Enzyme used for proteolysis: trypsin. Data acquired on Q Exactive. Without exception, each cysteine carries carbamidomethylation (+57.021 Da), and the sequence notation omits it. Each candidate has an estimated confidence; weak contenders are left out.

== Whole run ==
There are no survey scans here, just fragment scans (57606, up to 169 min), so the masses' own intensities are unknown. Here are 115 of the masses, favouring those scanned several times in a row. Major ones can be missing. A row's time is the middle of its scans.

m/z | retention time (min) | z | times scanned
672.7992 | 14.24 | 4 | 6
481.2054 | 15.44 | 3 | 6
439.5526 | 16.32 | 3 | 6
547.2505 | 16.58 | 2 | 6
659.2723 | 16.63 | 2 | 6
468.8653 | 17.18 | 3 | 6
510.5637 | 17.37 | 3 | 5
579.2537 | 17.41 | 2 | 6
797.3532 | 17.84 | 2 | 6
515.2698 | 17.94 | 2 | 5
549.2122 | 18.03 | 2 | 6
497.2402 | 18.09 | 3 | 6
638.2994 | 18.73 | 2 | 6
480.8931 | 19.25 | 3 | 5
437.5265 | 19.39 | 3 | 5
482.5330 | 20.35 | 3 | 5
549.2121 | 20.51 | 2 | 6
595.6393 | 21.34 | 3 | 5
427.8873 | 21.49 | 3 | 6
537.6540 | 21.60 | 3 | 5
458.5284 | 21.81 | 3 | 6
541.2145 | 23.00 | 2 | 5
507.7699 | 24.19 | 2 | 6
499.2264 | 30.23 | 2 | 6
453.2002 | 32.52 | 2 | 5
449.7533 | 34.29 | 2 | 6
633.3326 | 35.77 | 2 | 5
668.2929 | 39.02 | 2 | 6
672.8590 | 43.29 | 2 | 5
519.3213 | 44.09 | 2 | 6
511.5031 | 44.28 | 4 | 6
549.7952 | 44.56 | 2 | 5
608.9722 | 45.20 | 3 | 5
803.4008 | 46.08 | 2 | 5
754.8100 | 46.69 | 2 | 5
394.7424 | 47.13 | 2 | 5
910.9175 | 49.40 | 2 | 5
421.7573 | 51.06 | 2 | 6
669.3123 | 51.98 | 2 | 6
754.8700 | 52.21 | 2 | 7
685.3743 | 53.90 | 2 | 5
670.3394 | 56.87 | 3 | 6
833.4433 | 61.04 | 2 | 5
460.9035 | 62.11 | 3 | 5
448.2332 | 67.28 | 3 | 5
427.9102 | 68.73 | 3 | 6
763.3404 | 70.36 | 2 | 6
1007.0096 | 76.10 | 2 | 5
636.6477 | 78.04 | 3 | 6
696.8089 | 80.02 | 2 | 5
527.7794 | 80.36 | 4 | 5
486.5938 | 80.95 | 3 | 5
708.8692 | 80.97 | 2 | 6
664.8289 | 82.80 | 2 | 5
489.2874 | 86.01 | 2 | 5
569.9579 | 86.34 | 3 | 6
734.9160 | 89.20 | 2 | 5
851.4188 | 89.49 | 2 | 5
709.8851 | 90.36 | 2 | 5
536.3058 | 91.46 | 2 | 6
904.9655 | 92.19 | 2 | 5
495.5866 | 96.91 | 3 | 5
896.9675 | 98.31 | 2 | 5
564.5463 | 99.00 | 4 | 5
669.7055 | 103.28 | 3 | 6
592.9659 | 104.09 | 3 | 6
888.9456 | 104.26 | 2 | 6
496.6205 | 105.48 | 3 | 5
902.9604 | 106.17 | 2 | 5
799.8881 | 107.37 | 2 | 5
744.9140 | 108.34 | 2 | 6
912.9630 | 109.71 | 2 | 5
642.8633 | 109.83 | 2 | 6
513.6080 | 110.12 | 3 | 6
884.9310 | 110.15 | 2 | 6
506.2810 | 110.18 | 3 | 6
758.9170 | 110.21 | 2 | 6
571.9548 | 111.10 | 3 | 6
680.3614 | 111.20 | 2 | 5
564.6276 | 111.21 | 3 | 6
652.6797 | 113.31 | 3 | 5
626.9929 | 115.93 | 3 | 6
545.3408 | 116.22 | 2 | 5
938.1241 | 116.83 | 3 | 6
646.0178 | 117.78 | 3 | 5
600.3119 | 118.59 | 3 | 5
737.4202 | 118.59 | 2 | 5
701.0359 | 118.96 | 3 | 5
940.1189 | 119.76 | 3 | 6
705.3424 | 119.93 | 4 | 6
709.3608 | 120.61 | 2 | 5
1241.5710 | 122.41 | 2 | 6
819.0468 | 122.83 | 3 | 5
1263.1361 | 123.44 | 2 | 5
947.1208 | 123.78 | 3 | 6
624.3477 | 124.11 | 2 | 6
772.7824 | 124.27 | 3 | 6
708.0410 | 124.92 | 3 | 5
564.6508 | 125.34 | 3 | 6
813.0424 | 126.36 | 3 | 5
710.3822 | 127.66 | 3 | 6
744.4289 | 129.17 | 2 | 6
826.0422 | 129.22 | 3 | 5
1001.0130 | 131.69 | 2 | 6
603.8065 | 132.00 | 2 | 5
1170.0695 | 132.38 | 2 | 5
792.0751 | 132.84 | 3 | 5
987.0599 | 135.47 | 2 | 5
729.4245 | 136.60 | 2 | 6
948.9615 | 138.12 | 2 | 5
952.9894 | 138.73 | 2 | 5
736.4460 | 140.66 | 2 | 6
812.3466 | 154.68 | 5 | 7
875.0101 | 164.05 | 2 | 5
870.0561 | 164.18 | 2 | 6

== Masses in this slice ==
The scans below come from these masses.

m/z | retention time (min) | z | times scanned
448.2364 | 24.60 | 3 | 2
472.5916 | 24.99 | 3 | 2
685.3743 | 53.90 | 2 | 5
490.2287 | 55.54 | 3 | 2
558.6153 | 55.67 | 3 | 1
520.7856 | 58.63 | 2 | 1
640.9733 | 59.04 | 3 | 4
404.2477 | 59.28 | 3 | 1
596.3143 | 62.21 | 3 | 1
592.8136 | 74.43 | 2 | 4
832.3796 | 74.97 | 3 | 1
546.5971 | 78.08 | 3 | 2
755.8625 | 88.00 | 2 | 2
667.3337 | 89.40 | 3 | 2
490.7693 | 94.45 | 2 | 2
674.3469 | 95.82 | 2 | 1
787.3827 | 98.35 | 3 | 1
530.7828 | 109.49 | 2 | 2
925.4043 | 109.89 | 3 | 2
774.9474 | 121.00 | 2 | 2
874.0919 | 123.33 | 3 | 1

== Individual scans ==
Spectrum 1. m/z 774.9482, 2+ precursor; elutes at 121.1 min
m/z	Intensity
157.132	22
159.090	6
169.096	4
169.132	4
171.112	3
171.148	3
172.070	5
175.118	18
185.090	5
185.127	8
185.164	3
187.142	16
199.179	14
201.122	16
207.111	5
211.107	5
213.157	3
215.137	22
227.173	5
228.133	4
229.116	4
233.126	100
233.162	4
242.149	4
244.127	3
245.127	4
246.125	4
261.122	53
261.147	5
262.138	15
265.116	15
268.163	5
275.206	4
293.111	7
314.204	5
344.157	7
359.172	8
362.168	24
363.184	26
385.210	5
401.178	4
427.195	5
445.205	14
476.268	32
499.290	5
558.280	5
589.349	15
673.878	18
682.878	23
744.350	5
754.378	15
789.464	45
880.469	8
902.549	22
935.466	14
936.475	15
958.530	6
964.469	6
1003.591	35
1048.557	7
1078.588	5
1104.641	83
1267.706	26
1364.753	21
Matches:
  LAPYTTISLILTDK [0.99]
Assigned peaks: 157.132: a2 | 169.096: internal AP | 185.127: b2 | 187.142: internal TI-CO | 199.179: internal LI-CO | 201.122: internal IS | 215.137: internal TI | 227.173: internal LI | 233.126: internal PY-CO | 244.127: y2-H2O | 261.122: internal PY | 262.138: y2 | 265.116: internal YT | 314.204: internal ISL | 344.157: internal PYT-H2O | 362.168: internal PYT | 363.184: y3 | 476.268: y4 | 589.349: y5 | 673.878: y12-H2O++ | 682.878: y12++ | 789.464: y7 | 902.549: y8 | 1003.591: y9 | 1104.641: y10 | 1267.706: y11 | 1364.753: y12

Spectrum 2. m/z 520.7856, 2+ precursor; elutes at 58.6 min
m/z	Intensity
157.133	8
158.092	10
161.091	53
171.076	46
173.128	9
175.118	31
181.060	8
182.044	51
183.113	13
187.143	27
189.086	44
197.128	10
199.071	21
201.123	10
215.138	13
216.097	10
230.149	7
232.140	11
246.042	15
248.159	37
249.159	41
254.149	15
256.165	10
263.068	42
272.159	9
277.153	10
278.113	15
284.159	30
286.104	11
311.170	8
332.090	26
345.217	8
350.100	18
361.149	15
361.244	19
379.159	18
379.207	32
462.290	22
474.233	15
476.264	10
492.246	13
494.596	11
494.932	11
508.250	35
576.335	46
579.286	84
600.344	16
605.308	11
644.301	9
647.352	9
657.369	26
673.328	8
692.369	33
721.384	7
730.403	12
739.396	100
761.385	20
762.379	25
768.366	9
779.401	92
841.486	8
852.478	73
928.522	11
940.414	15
Matches:
  STLYNTLTK [0.98]
Assigned peaks: 161.091: a2 | 171.076: b2-H2O | 189.086: b2 | 230.149: y2-H2O | 248.159: y2 | 284.159: b3-H2O | 361.149: internal YNT-H2O | 361.244: y3 | 379.159: internal YNT | 462.290: y4 | 492.246: internal TLYN | 576.335: y5 | 721.384: y6-H2O | 739.396: y6 | 852.478: y7

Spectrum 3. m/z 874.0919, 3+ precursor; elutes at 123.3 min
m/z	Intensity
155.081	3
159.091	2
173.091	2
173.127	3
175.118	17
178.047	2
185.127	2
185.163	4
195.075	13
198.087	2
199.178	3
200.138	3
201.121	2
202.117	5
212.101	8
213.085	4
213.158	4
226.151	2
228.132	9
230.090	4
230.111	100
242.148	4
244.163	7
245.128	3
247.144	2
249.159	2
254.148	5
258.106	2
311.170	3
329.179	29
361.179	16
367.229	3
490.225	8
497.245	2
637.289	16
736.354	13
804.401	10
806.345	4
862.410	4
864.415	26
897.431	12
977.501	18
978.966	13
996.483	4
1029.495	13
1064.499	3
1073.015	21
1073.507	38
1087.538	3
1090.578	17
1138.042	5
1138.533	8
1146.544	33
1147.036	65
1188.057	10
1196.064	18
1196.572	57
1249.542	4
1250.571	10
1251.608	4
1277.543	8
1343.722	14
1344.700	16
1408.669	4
Matches:
  TQVFSTYADNQPGVLIQVFEGER + a sodium ion in place of a proton (+21.982 Da) (site open) [0.90]
Assigned peaks: 155.081: internal PG | 175.118: y1 | 185.163: internal VL-CO | 200.138: internal QV-CO | 202.117: a2 | 212.101: b2-H2O | 213.085: b2-NH3 | 213.158: internal VL | 228.132: internal QV | 230.111: b2 | 242.148: internal IQ | 247.144: internal VF | 254.148: internal PGV | 311.170: b3-H2O | 329.179: b3 | 361.179: y3 | 367.229: internal PGVL | 490.225: y4 | 637.289: y5 | 736.354: y6 | 864.415: y7 | 897.431: y16++ | 977.501: y8 | 978.966: y17++ | 1029.495: y18++ | 1064.499: y19-NH3++ | 1073.015: y19++ | 1073.507: y19++ isotope | 1090.578: y9 | 1138.042: y20-NH3++ | 1146.544: y20++ | 1147.036: y20++ isotope | 1196.064: y21++ | 1249.542: a11 | 1251.608: y22-NH3++ | 1277.543: b11 | 1343.722: y12

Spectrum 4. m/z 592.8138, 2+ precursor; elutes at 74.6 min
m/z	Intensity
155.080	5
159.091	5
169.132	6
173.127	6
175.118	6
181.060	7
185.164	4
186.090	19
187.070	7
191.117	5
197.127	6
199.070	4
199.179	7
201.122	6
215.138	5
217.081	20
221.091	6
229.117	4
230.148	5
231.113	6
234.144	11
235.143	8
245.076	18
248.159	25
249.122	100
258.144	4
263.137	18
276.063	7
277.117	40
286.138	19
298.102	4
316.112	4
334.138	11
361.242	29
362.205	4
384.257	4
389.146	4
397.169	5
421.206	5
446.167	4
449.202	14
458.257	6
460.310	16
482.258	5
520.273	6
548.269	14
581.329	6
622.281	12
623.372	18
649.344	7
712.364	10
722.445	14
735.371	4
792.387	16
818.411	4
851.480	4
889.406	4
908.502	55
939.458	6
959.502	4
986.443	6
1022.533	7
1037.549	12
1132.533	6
Matches:
  FEGEVYVLTK [0.99]
Assigned peaks: 187.070: internal EG | 197.127: internal LT-H2O | 201.122: internal EV-CO | 215.138: internal LT | 229.117: internal EV | 230.148: y2-H2O | 235.143: internal VY-CO | 248.159: y2 | 249.122: a2 | 263.137: internal VY | 277.117: b2 | 286.138: internal GEV | 298.102: internal EGE-H2O | 316.112: internal EGE | 334.138: b3 | 361.242: y3 | 362.205: internal VYV | 449.202: internal GEVY | 460.310: y4 | 623.372: y5 | 722.445: y6 | 851.480: y7 | 908.502: y8 | 1037.549: y9

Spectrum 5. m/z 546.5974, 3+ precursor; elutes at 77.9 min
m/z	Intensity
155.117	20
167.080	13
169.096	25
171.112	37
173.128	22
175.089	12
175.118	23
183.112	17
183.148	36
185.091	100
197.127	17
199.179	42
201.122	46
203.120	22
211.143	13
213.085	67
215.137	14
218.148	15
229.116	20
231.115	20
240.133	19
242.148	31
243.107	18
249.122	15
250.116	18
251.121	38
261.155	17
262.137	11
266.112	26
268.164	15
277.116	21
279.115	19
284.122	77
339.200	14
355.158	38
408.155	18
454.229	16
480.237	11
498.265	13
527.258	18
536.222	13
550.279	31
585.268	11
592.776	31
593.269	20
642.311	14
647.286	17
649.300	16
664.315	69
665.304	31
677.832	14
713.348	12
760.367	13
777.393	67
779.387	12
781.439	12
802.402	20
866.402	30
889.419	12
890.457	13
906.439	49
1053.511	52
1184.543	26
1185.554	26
Matches:
  DPAAVM(+15.99)FEINACRK [0.90]
Assigned peaks: 185.091: a2 | 213.085: b2 | 240.133: internal PAA | 242.148: internal AAV | 266.112: b3-H2O | 284.122: b3 | 339.200: internal PAAV | 355.158: b4 | 454.229: b5 | 592.776: y9++ | 642.311: y10++ | 677.832: y11++ | 713.348: y12++ | 1184.543: y9 | 1185.554: y9 isotope

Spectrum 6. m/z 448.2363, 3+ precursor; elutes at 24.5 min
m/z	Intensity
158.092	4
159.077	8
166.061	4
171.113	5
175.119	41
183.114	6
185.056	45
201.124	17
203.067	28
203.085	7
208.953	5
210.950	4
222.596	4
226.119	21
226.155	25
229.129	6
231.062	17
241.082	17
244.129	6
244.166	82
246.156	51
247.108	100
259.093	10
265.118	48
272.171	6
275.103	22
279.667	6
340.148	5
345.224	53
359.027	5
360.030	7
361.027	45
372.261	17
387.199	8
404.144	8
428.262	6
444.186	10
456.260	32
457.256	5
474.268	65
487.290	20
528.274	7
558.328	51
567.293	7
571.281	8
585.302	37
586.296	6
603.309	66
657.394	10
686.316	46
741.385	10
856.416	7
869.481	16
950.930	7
Matches: no peptide assigned

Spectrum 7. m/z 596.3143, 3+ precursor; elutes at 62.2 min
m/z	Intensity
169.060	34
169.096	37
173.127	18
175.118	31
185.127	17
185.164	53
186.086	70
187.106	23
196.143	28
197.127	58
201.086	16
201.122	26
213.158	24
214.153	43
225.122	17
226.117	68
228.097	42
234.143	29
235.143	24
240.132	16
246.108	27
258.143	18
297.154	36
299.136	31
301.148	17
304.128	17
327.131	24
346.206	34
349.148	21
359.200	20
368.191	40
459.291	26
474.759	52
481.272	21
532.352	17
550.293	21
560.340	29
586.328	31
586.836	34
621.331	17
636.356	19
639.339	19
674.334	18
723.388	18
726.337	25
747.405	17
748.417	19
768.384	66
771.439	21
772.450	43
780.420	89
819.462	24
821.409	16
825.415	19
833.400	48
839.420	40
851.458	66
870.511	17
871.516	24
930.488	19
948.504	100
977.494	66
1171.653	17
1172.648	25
Matches:
  AAPAAPAAPAAPAAAAAGSPSK [0.25]
Assigned peaks: 234.143: y2 | 240.132: b3 | 550.293: b7 | 621.331: b8

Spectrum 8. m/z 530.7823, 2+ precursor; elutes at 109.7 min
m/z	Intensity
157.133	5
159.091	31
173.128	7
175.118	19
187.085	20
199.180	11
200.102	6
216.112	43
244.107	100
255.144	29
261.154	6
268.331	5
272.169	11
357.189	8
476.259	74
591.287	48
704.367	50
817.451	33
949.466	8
Matches:
  GWILDGFPR [0.50]
  GWLLDGFPR [0.50]
Assigned peaks (first sequence): 159.091: imm W | 175.118: y1 | 216.112: a2 | 244.107: b2 | 255.144: y2-NH3 | 272.169: y2 | 357.189: b3 | 476.259: y4 | 591.287: y5 | 704.367: y6 | 817.451: y7

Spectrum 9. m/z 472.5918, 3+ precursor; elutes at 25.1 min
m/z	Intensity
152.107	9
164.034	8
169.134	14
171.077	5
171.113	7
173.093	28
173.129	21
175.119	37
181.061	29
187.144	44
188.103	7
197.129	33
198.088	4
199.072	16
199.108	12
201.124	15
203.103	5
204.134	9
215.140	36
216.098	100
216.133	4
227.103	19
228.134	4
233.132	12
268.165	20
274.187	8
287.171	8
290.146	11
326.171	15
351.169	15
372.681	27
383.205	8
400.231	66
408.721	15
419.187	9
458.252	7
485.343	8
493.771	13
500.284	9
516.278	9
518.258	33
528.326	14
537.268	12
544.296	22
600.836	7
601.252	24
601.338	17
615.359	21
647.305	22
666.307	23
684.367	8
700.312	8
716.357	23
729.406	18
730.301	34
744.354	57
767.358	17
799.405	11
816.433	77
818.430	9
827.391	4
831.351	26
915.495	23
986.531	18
Matches: not identified

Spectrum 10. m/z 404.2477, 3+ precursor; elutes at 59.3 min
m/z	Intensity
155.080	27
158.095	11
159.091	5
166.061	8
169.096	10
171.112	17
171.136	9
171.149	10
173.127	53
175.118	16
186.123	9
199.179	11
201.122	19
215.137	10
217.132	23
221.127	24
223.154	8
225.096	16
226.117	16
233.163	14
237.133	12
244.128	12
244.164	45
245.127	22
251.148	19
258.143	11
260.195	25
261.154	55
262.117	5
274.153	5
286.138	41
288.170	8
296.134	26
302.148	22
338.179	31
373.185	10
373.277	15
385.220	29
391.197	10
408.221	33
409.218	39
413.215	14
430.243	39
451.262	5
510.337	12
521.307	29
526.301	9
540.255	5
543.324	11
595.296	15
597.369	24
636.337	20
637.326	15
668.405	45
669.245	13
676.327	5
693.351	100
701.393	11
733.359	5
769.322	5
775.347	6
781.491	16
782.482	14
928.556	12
Matches:
  EKSRLSHLIK [0.90]
Assigned peaks: 258.143: b2 | 260.195: y2 | 373.277: y3 | 510.337: y4 | 597.369: y5 | 701.393: b6

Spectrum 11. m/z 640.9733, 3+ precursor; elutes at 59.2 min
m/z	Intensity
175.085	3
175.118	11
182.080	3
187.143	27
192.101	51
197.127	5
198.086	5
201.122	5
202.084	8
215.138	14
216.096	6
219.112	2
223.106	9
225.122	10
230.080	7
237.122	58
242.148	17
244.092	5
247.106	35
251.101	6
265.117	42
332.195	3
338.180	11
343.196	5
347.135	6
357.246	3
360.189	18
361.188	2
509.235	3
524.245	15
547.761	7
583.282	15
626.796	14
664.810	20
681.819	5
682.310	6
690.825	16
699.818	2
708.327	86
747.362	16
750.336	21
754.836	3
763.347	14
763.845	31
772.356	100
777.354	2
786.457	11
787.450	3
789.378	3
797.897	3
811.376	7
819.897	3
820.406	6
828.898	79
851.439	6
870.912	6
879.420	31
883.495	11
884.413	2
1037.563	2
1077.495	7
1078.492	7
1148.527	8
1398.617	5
Matches:
  YTIQSYASTRPEGERY [0.99]
Assigned peaks: 182.080: y1 | 187.143: internal TI-CO | 197.127: internal TI-H2O | 198.086: internal QS-H2O | 215.138: internal TI | 216.096: internal QS | 223.106: internal SY-CO | 237.122: a2 | 242.148: internal IQ | 247.106: b2-H2O | 251.101: internal SY | 265.117: b2 | 338.180: y2 | 343.196: internal TIQ | 360.189: b3-H2O | 524.245: y4 | 547.761: y9++ | 583.282: y10++ | 664.810: y11++ | 690.825: b12-NH3++ | 699.818: y12-NH3++ | 708.327: y12++ | 750.336: y6 | 763.347: y13-H2O++ | 763.845: y13-NH3++ | 772.356: y13++ | 819.897: y14-H2O++ | 828.898: y14++ | 870.912: y15-NH3++ | 879.420: y15++ | 1077.495: y9-NH3 | 1078.492: y9-NH3 isotope | 1148.527: y10-NH3 | 1398.617: y12-NH3

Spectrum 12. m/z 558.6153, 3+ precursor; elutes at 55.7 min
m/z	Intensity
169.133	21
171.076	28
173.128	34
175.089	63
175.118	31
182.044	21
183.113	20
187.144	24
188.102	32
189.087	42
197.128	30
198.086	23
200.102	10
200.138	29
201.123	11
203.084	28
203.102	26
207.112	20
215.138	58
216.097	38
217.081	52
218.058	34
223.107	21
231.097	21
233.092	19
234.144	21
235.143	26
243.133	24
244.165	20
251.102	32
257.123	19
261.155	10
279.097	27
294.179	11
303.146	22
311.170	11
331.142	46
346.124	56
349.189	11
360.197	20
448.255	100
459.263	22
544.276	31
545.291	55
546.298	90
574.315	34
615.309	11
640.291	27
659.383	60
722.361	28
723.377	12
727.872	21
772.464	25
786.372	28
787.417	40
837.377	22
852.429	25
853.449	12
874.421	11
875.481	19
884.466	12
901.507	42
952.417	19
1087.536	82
Matches:
  MAQGAKPGEGGELPGFK [0.90]
Assigned peaks: 175.089: a2 | 203.084: b2 | 257.123: internal AQG | 294.179: y2 | 303.146: a3 | 331.142: b3 | 448.255: y4 | 544.276: y11++ | 727.872: y15-NH3++ | 1087.536: y11

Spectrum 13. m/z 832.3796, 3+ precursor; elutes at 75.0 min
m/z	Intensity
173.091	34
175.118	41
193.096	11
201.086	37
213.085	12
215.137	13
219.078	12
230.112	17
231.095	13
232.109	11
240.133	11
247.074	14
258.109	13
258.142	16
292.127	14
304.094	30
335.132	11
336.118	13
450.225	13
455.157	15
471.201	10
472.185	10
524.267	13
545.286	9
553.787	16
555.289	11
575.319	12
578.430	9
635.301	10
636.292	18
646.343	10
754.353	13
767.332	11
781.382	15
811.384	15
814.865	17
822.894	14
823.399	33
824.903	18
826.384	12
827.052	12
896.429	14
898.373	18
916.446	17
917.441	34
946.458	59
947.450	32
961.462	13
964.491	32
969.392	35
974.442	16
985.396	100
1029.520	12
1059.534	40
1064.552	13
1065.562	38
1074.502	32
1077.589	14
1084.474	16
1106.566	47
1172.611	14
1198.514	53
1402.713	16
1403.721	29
Matches:
  TLAEYLRDM(+15.99)GMNVSMMADSTSR [0.55]
  TLAEYLRDMGM(+15.99)NVSMMADSTSR [0.30]
Assigned peaks (first sequence): 175.118: y1 | 215.137: b2 | 450.225: y4 | 636.292: y6 | 767.332: y7 | 898.373: y8 | 985.396: y9 | 1084.474: y10 | 1198.514: y11

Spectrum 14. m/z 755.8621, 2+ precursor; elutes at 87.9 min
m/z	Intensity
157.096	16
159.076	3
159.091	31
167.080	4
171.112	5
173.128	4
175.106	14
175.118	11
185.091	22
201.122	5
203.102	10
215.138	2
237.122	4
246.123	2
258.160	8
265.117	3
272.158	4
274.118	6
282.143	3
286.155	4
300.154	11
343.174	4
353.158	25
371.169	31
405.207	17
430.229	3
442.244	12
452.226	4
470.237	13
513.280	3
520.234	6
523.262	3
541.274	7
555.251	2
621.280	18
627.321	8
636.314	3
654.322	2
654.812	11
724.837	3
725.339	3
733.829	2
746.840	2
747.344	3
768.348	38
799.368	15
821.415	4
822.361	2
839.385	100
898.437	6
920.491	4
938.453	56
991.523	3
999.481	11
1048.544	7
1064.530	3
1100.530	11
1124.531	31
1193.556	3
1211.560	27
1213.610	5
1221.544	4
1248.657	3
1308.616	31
Matches:
  TTPSWVAFTESER [0.99]
Assigned peaks: 159.091: imm W | 171.112: internal VA | 175.106: a2 | 175.118: y1 | 185.091: b2-H2O | 203.102: b2 | 246.123: internal SW-CO | 258.160: internal WV-CO | 272.158: a3 | 274.118: internal SW | 282.143: b3-H2O | 286.155: internal WV | 300.154: b3 | 353.158: internal PSW-H2O | 371.169: internal PSW | 470.237: internal PSWV | 520.234: y4 | 541.274: internal PSWVA | 555.251: b5-H2O | 621.280: y5 | 654.322: b6-H2O | 654.812: y11++ | 747.344: precursor-NH3++ | 768.348: y6 | 822.361: y7-NH3 | 839.385: y7 | 938.453: y8 | 1124.531: y9 | 1193.556: y10-H2O | 1211.560: y10 | 1308.616: y11

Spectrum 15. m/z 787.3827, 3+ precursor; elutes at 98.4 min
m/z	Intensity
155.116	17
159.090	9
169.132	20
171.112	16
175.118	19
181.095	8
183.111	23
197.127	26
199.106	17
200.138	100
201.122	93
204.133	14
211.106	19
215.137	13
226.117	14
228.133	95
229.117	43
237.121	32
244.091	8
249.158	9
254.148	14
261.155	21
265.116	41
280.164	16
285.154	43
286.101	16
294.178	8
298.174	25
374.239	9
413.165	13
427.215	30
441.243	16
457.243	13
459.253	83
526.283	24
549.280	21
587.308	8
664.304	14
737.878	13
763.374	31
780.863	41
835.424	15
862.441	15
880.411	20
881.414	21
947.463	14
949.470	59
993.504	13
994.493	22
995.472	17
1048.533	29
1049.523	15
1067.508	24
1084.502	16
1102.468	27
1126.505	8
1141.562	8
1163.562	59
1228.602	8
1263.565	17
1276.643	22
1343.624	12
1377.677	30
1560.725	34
Matches:
  NLGLDTSVPSLHMCFTGAPGTGK [0.90]
Assigned peaks: 200.138: a2 | 204.133: y2 | 211.106: b2-NH3 | 226.117: internal GAP | 228.133: b2 | 285.154: b3 | 441.243: y5-H2O | 459.253: y5 | 587.308: y7 | 780.863: y15++ | 835.424: y9 | 995.472: y10 | 1126.505: y11 | 1263.565: y12 | 1560.725: y15
Likely co-fragmented peptide: VPTIDVSVVDLTCR [z=2] - 175.118: y1 | 197.127: b2 | 298.174: b3 | 526.283: b5 | 549.280: y4 | 664.304: y5 | 763.374: y6 | 862.441: y7 | 949.470: y8 | 1163.562: y10 | 1276.643: y11

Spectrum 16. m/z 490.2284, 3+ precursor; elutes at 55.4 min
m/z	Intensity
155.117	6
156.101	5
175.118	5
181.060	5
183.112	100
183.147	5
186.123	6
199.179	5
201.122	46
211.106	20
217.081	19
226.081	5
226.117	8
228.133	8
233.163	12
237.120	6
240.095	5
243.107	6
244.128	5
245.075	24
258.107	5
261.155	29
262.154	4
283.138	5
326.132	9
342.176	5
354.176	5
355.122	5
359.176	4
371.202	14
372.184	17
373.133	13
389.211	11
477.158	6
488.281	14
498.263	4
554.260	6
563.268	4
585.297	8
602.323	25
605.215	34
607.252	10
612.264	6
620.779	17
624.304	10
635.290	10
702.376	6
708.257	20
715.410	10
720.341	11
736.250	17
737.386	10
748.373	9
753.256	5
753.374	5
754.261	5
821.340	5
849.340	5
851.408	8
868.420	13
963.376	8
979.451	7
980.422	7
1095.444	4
Matches:
  EVDEQMLNVQNK + a sodium ion in place of a proton (+21.982 Da) (site open) [0.90]
Assigned peaks: 201.122: a2 | 211.106: b2-H2O | 228.133: internal LN | 243.107: internal QN | 244.128: y2-NH3 | 261.155: y2 | 326.132: b3-H2O | 342.176: internal NVQ | 359.176: internal MLN | 371.202: y3-H2O | 372.184: y3-NH3 | 389.211: y3 | 477.158: b4-H2O | 488.281: y4 | 554.260: y9-H2O++ | 563.268: y9++ | 585.297: y5-NH3 | 602.323: y5 | 605.215: b5-H2O | 612.264: y10-NH3++ | 620.779: y10++ | 715.410: y6 | 736.250: b6-H2O | 754.261: b6 | 849.340: b7-H2O | 963.376: b8-H2O

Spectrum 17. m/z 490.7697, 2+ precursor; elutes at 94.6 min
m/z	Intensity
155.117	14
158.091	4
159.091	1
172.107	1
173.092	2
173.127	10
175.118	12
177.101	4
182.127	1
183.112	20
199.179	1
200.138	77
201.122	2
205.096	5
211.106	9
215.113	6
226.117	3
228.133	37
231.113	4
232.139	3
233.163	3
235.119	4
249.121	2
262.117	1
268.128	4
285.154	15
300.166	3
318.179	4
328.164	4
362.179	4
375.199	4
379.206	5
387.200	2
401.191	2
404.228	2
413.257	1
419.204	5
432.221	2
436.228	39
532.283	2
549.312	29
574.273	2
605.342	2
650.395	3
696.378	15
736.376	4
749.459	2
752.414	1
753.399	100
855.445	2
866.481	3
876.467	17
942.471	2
Matches:
  NLGFIGFGR [0.99]
Assigned peaks: 158.091: y1-NH3 | 175.118: y1 | 177.101: internal GF-CO | 200.138: a2 | 205.096: internal GF | 211.106: b2-NH3 | 215.113: y2-NH3 | 228.133: b2 | 232.139: y2 | 262.117: internal GFG | 268.128: b3-NH3 | 285.154: b3 | 318.179: internal LGF | 362.179: y3-NH3 | 375.199: internal GFIG | 379.206: y3 | 404.228: a4 | 419.204: y4-NH3 | 432.221: b4 | 436.228: y4 | 532.283: y5-NH3 | 549.312: y5 | 696.378: y6 | 736.376: y7-NH3 | 753.399: y7 | 866.481: y8

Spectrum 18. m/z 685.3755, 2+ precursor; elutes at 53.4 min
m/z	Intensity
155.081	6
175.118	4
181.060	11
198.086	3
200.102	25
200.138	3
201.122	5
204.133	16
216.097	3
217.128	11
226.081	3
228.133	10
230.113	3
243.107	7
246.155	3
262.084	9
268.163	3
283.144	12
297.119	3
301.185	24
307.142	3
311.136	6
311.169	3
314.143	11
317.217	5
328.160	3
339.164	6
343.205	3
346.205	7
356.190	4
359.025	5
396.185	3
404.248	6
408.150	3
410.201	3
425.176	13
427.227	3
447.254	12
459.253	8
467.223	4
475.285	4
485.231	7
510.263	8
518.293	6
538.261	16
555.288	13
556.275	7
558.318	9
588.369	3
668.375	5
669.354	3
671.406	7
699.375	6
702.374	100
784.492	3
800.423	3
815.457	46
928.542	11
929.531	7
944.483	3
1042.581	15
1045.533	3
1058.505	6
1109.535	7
Matches:
  GAAQNIIPSATGAAK [0.99]
Assigned peaks: 200.102: b3 | 200.138: y2-H2O | 201.122: y2-NH3 | 228.133: internal NI | 230.113: internal ATG | 243.107: internal QN | 311.136: b4-NH3 | 314.143: internal AQN | 328.160: b4 | 346.205: y4 | 356.190: internal QNI | 425.176: b5-NH3 | 427.227: internal AQNI | 447.254: y5 | 485.231: internal PSATGA | 518.293: y6 | 538.261: b6-NH3 | 555.288: b6 | 668.375: b7 | 702.374: y8 | 815.457: y9 | 928.542: y10 | 1042.581: y11

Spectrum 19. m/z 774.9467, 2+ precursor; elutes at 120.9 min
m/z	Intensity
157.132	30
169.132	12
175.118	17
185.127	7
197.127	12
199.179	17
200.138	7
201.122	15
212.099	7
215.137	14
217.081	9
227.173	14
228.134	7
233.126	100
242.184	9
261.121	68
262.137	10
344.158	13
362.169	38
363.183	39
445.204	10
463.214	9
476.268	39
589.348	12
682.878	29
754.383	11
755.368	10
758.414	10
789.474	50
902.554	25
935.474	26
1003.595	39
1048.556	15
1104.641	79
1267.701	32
Same precursor as scan 1 and at about the same time. The peaks in common include scan 1's y4, y5, y7, y8, y9, y10, y11 and y12++.
Matches:
  LAPYTTISLILTDK [0.99]
Assigned peaks: 157.132: a2 | 185.127: b2 | 197.127: internal TI-H2O | 199.179: internal LI-CO | 201.122: internal IS | 215.137: internal TI | 217.081: internal TD | 227.173: internal LI | 233.126: internal PY-CO | 261.121: internal PY | 262.137: y2 | 344.158: internal PYT-H2O | 362.169: internal PYT | 363.183: y3 | 463.214: internal PYTT | 476.268: y4 | 589.348: y5 | 682.878: y12++ | 789.474: y7 | 902.554: y8 | 1003.595: y9 | 1104.641: y10 | 1267.701: y11

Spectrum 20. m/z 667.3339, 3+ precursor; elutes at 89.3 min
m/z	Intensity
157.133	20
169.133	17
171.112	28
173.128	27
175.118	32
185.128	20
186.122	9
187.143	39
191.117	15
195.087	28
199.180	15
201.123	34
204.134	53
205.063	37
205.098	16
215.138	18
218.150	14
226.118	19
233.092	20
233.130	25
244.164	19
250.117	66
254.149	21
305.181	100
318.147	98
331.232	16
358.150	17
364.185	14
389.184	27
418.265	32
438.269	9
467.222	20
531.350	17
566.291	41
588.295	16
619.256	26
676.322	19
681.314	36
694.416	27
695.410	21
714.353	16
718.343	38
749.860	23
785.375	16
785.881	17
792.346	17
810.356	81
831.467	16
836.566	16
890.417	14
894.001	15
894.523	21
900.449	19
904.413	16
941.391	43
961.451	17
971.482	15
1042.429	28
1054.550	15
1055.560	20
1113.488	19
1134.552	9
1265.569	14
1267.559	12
Matches:
  LAMIAFGGMM(+15.99)QHYLLTGK picked at isotope +2 [0.50]
  LAMIAFGGM(+15.99)MQHYLLTGK picked at isotope +2 [0.40]
Assigned peaks (first sequence): 157.133: a2 | 185.128: b2 | 186.122: y2-H2O | 201.123: y4-NH3++ | 204.134: y2 | 305.181: y3 | 418.265: y4 | 531.350: y5 | 676.322: y12++ | 694.416: y6 | 749.860: y13++ | 785.375: y14++ | 785.881: y14++ isotope | 831.467: y7

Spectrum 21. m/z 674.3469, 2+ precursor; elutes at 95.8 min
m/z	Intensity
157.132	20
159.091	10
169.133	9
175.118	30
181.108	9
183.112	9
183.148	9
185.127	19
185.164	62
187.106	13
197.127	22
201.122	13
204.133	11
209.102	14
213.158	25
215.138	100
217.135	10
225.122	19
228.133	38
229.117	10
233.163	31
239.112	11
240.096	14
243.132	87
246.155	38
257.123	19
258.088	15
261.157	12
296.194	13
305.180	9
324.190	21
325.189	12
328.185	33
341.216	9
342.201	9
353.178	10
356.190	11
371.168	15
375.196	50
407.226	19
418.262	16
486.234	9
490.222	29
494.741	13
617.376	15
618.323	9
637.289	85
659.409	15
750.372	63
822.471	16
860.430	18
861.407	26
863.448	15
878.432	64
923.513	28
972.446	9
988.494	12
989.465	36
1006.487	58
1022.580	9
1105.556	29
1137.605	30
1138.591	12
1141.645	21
Matches:
  ELVQQIFDEAR [0.99]
Assigned peaks: 175.118: y1 | 185.164: internal LV-CO | 213.158: internal LV | 215.138: a2 | 225.122: b2-H2O | 228.133: internal VQ | 233.163: internal IF-CO | 243.132: b2 | 246.155: y2 | 257.123: internal QQ | 261.157: internal IF | 324.190: b3-H2O | 341.216: internal LVQ | 342.201: b3 | 356.190: internal VQQ | 375.196: y3 | 490.222: y4 | 494.741: y8-H2O++ | 637.289: y5 | 750.372: y6 | 861.407: y7-NH3 | 878.432: y7 | 989.465: y8-NH3 | 1006.487: y8 | 1105.556: y9

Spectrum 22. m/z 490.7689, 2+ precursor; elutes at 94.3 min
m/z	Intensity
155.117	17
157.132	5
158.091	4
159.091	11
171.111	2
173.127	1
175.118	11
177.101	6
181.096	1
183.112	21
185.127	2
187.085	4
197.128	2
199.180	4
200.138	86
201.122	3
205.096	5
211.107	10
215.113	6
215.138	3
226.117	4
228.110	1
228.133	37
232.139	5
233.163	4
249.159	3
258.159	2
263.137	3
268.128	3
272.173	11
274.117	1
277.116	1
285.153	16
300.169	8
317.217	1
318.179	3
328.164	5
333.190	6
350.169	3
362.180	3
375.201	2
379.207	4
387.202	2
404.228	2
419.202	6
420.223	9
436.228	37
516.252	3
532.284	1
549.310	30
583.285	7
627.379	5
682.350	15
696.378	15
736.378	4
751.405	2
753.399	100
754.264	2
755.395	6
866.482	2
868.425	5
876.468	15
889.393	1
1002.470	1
Same precursor as scan 17 and at about the same time. Shared peaks include that scan's y1, y2, y3, y4, y5, y6, y7 and y8.
Matches:
  NLGFIGFGR [0.99]
Assigned peaks: 158.091: y1-NH3 | 171.111: internal LG | 175.118: y1 | 177.101: internal GF-CO | 200.138: a2 | 205.096: internal GF | 211.107: b2-NH3 | 215.113: y2-NH3 | 228.133: b2 | 232.139: y2 | 268.128: b3-NH3 | 285.153: b3 | 318.179: internal LGF | 362.180: y3-NH3 | 375.201: internal GFIG | 379.207: y3 | 419.202: y4-NH3 | 436.228: y4 | 532.284: y5-NH3 | 549.310: y5 | 696.378: y6 | 736.378: y7-NH3 | 753.399: y7 | 866.482: y8

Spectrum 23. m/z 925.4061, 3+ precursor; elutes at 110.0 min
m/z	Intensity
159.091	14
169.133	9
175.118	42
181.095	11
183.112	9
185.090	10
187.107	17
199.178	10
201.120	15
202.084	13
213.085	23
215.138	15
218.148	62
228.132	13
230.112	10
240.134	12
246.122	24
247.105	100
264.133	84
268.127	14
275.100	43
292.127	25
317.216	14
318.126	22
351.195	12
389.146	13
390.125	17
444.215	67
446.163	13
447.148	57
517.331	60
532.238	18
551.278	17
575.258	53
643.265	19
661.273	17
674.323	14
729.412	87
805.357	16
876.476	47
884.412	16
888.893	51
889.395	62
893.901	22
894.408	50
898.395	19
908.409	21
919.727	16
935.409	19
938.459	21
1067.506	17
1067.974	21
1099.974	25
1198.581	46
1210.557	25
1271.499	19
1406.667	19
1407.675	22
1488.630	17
Matches:
  TTDVTGTIAQ(+0.98)FTADDGSAAEM(+15.99)VMPGDR [0.35]
  TTDVTGTIAQFTADDGSAAEM(+15.99)VMPGDR picked at isotope +1 [0.20]
Assigned peaks (first sequence): 175.118: y1 | 185.090: b2-H2O | 318.126: b3 | 444.215: y4 | 575.258: b6 | 674.323: y6 | 919.727: precursor-NH3+++

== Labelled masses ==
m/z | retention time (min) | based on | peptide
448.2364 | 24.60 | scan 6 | unlabelled
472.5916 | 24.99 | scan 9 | unlabelled
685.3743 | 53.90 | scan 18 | GAAQNIIPSATGAAK
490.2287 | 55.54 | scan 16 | EVDEQMLNVQNK plus a sodium ion in place of a proton (+21.982 Da), site not determined
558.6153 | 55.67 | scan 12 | MAQGAKPGEGGELPGFK
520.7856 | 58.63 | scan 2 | STLYNTLTK
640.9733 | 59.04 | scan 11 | YTIQSYASTRPEGERY
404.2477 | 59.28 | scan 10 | EKSRLSHLIK
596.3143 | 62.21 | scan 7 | AAPAAPAAPAAPAAAAAGSPSK (only a guess)
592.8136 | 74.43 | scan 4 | FEGEVYVLTK
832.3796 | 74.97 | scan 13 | TLAEYLRDM(+15.99)GMNVSMMADSTSR (site uncertain)
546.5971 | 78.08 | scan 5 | DPAAVM(+15.99)FEINACRK
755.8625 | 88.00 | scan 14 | TTPSWVAFTESER
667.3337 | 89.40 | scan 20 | LAMIAFGGMM(+15.99)QHYLLTGK picked at isotope +2 (site uncertain)
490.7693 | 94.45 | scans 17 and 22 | NLGFIGFGR
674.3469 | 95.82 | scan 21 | ELVQQIFDEAR
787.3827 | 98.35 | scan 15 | NLGLDTSVPSLHMCFTGAPGTGK
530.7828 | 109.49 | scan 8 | GWILDGFPR (I or L uncertain)
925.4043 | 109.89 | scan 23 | TTDVTGTIAQ(+0.98)FTADDGSAAEM(+15.99)VMPGDR (only a guess)
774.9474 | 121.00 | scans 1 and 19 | LAPYTTISLILTDK
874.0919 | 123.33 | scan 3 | TQVFSTYADNQPGVLIQVFEGER with a sodium ion in place of a proton (+21.982 Da); the site is not settled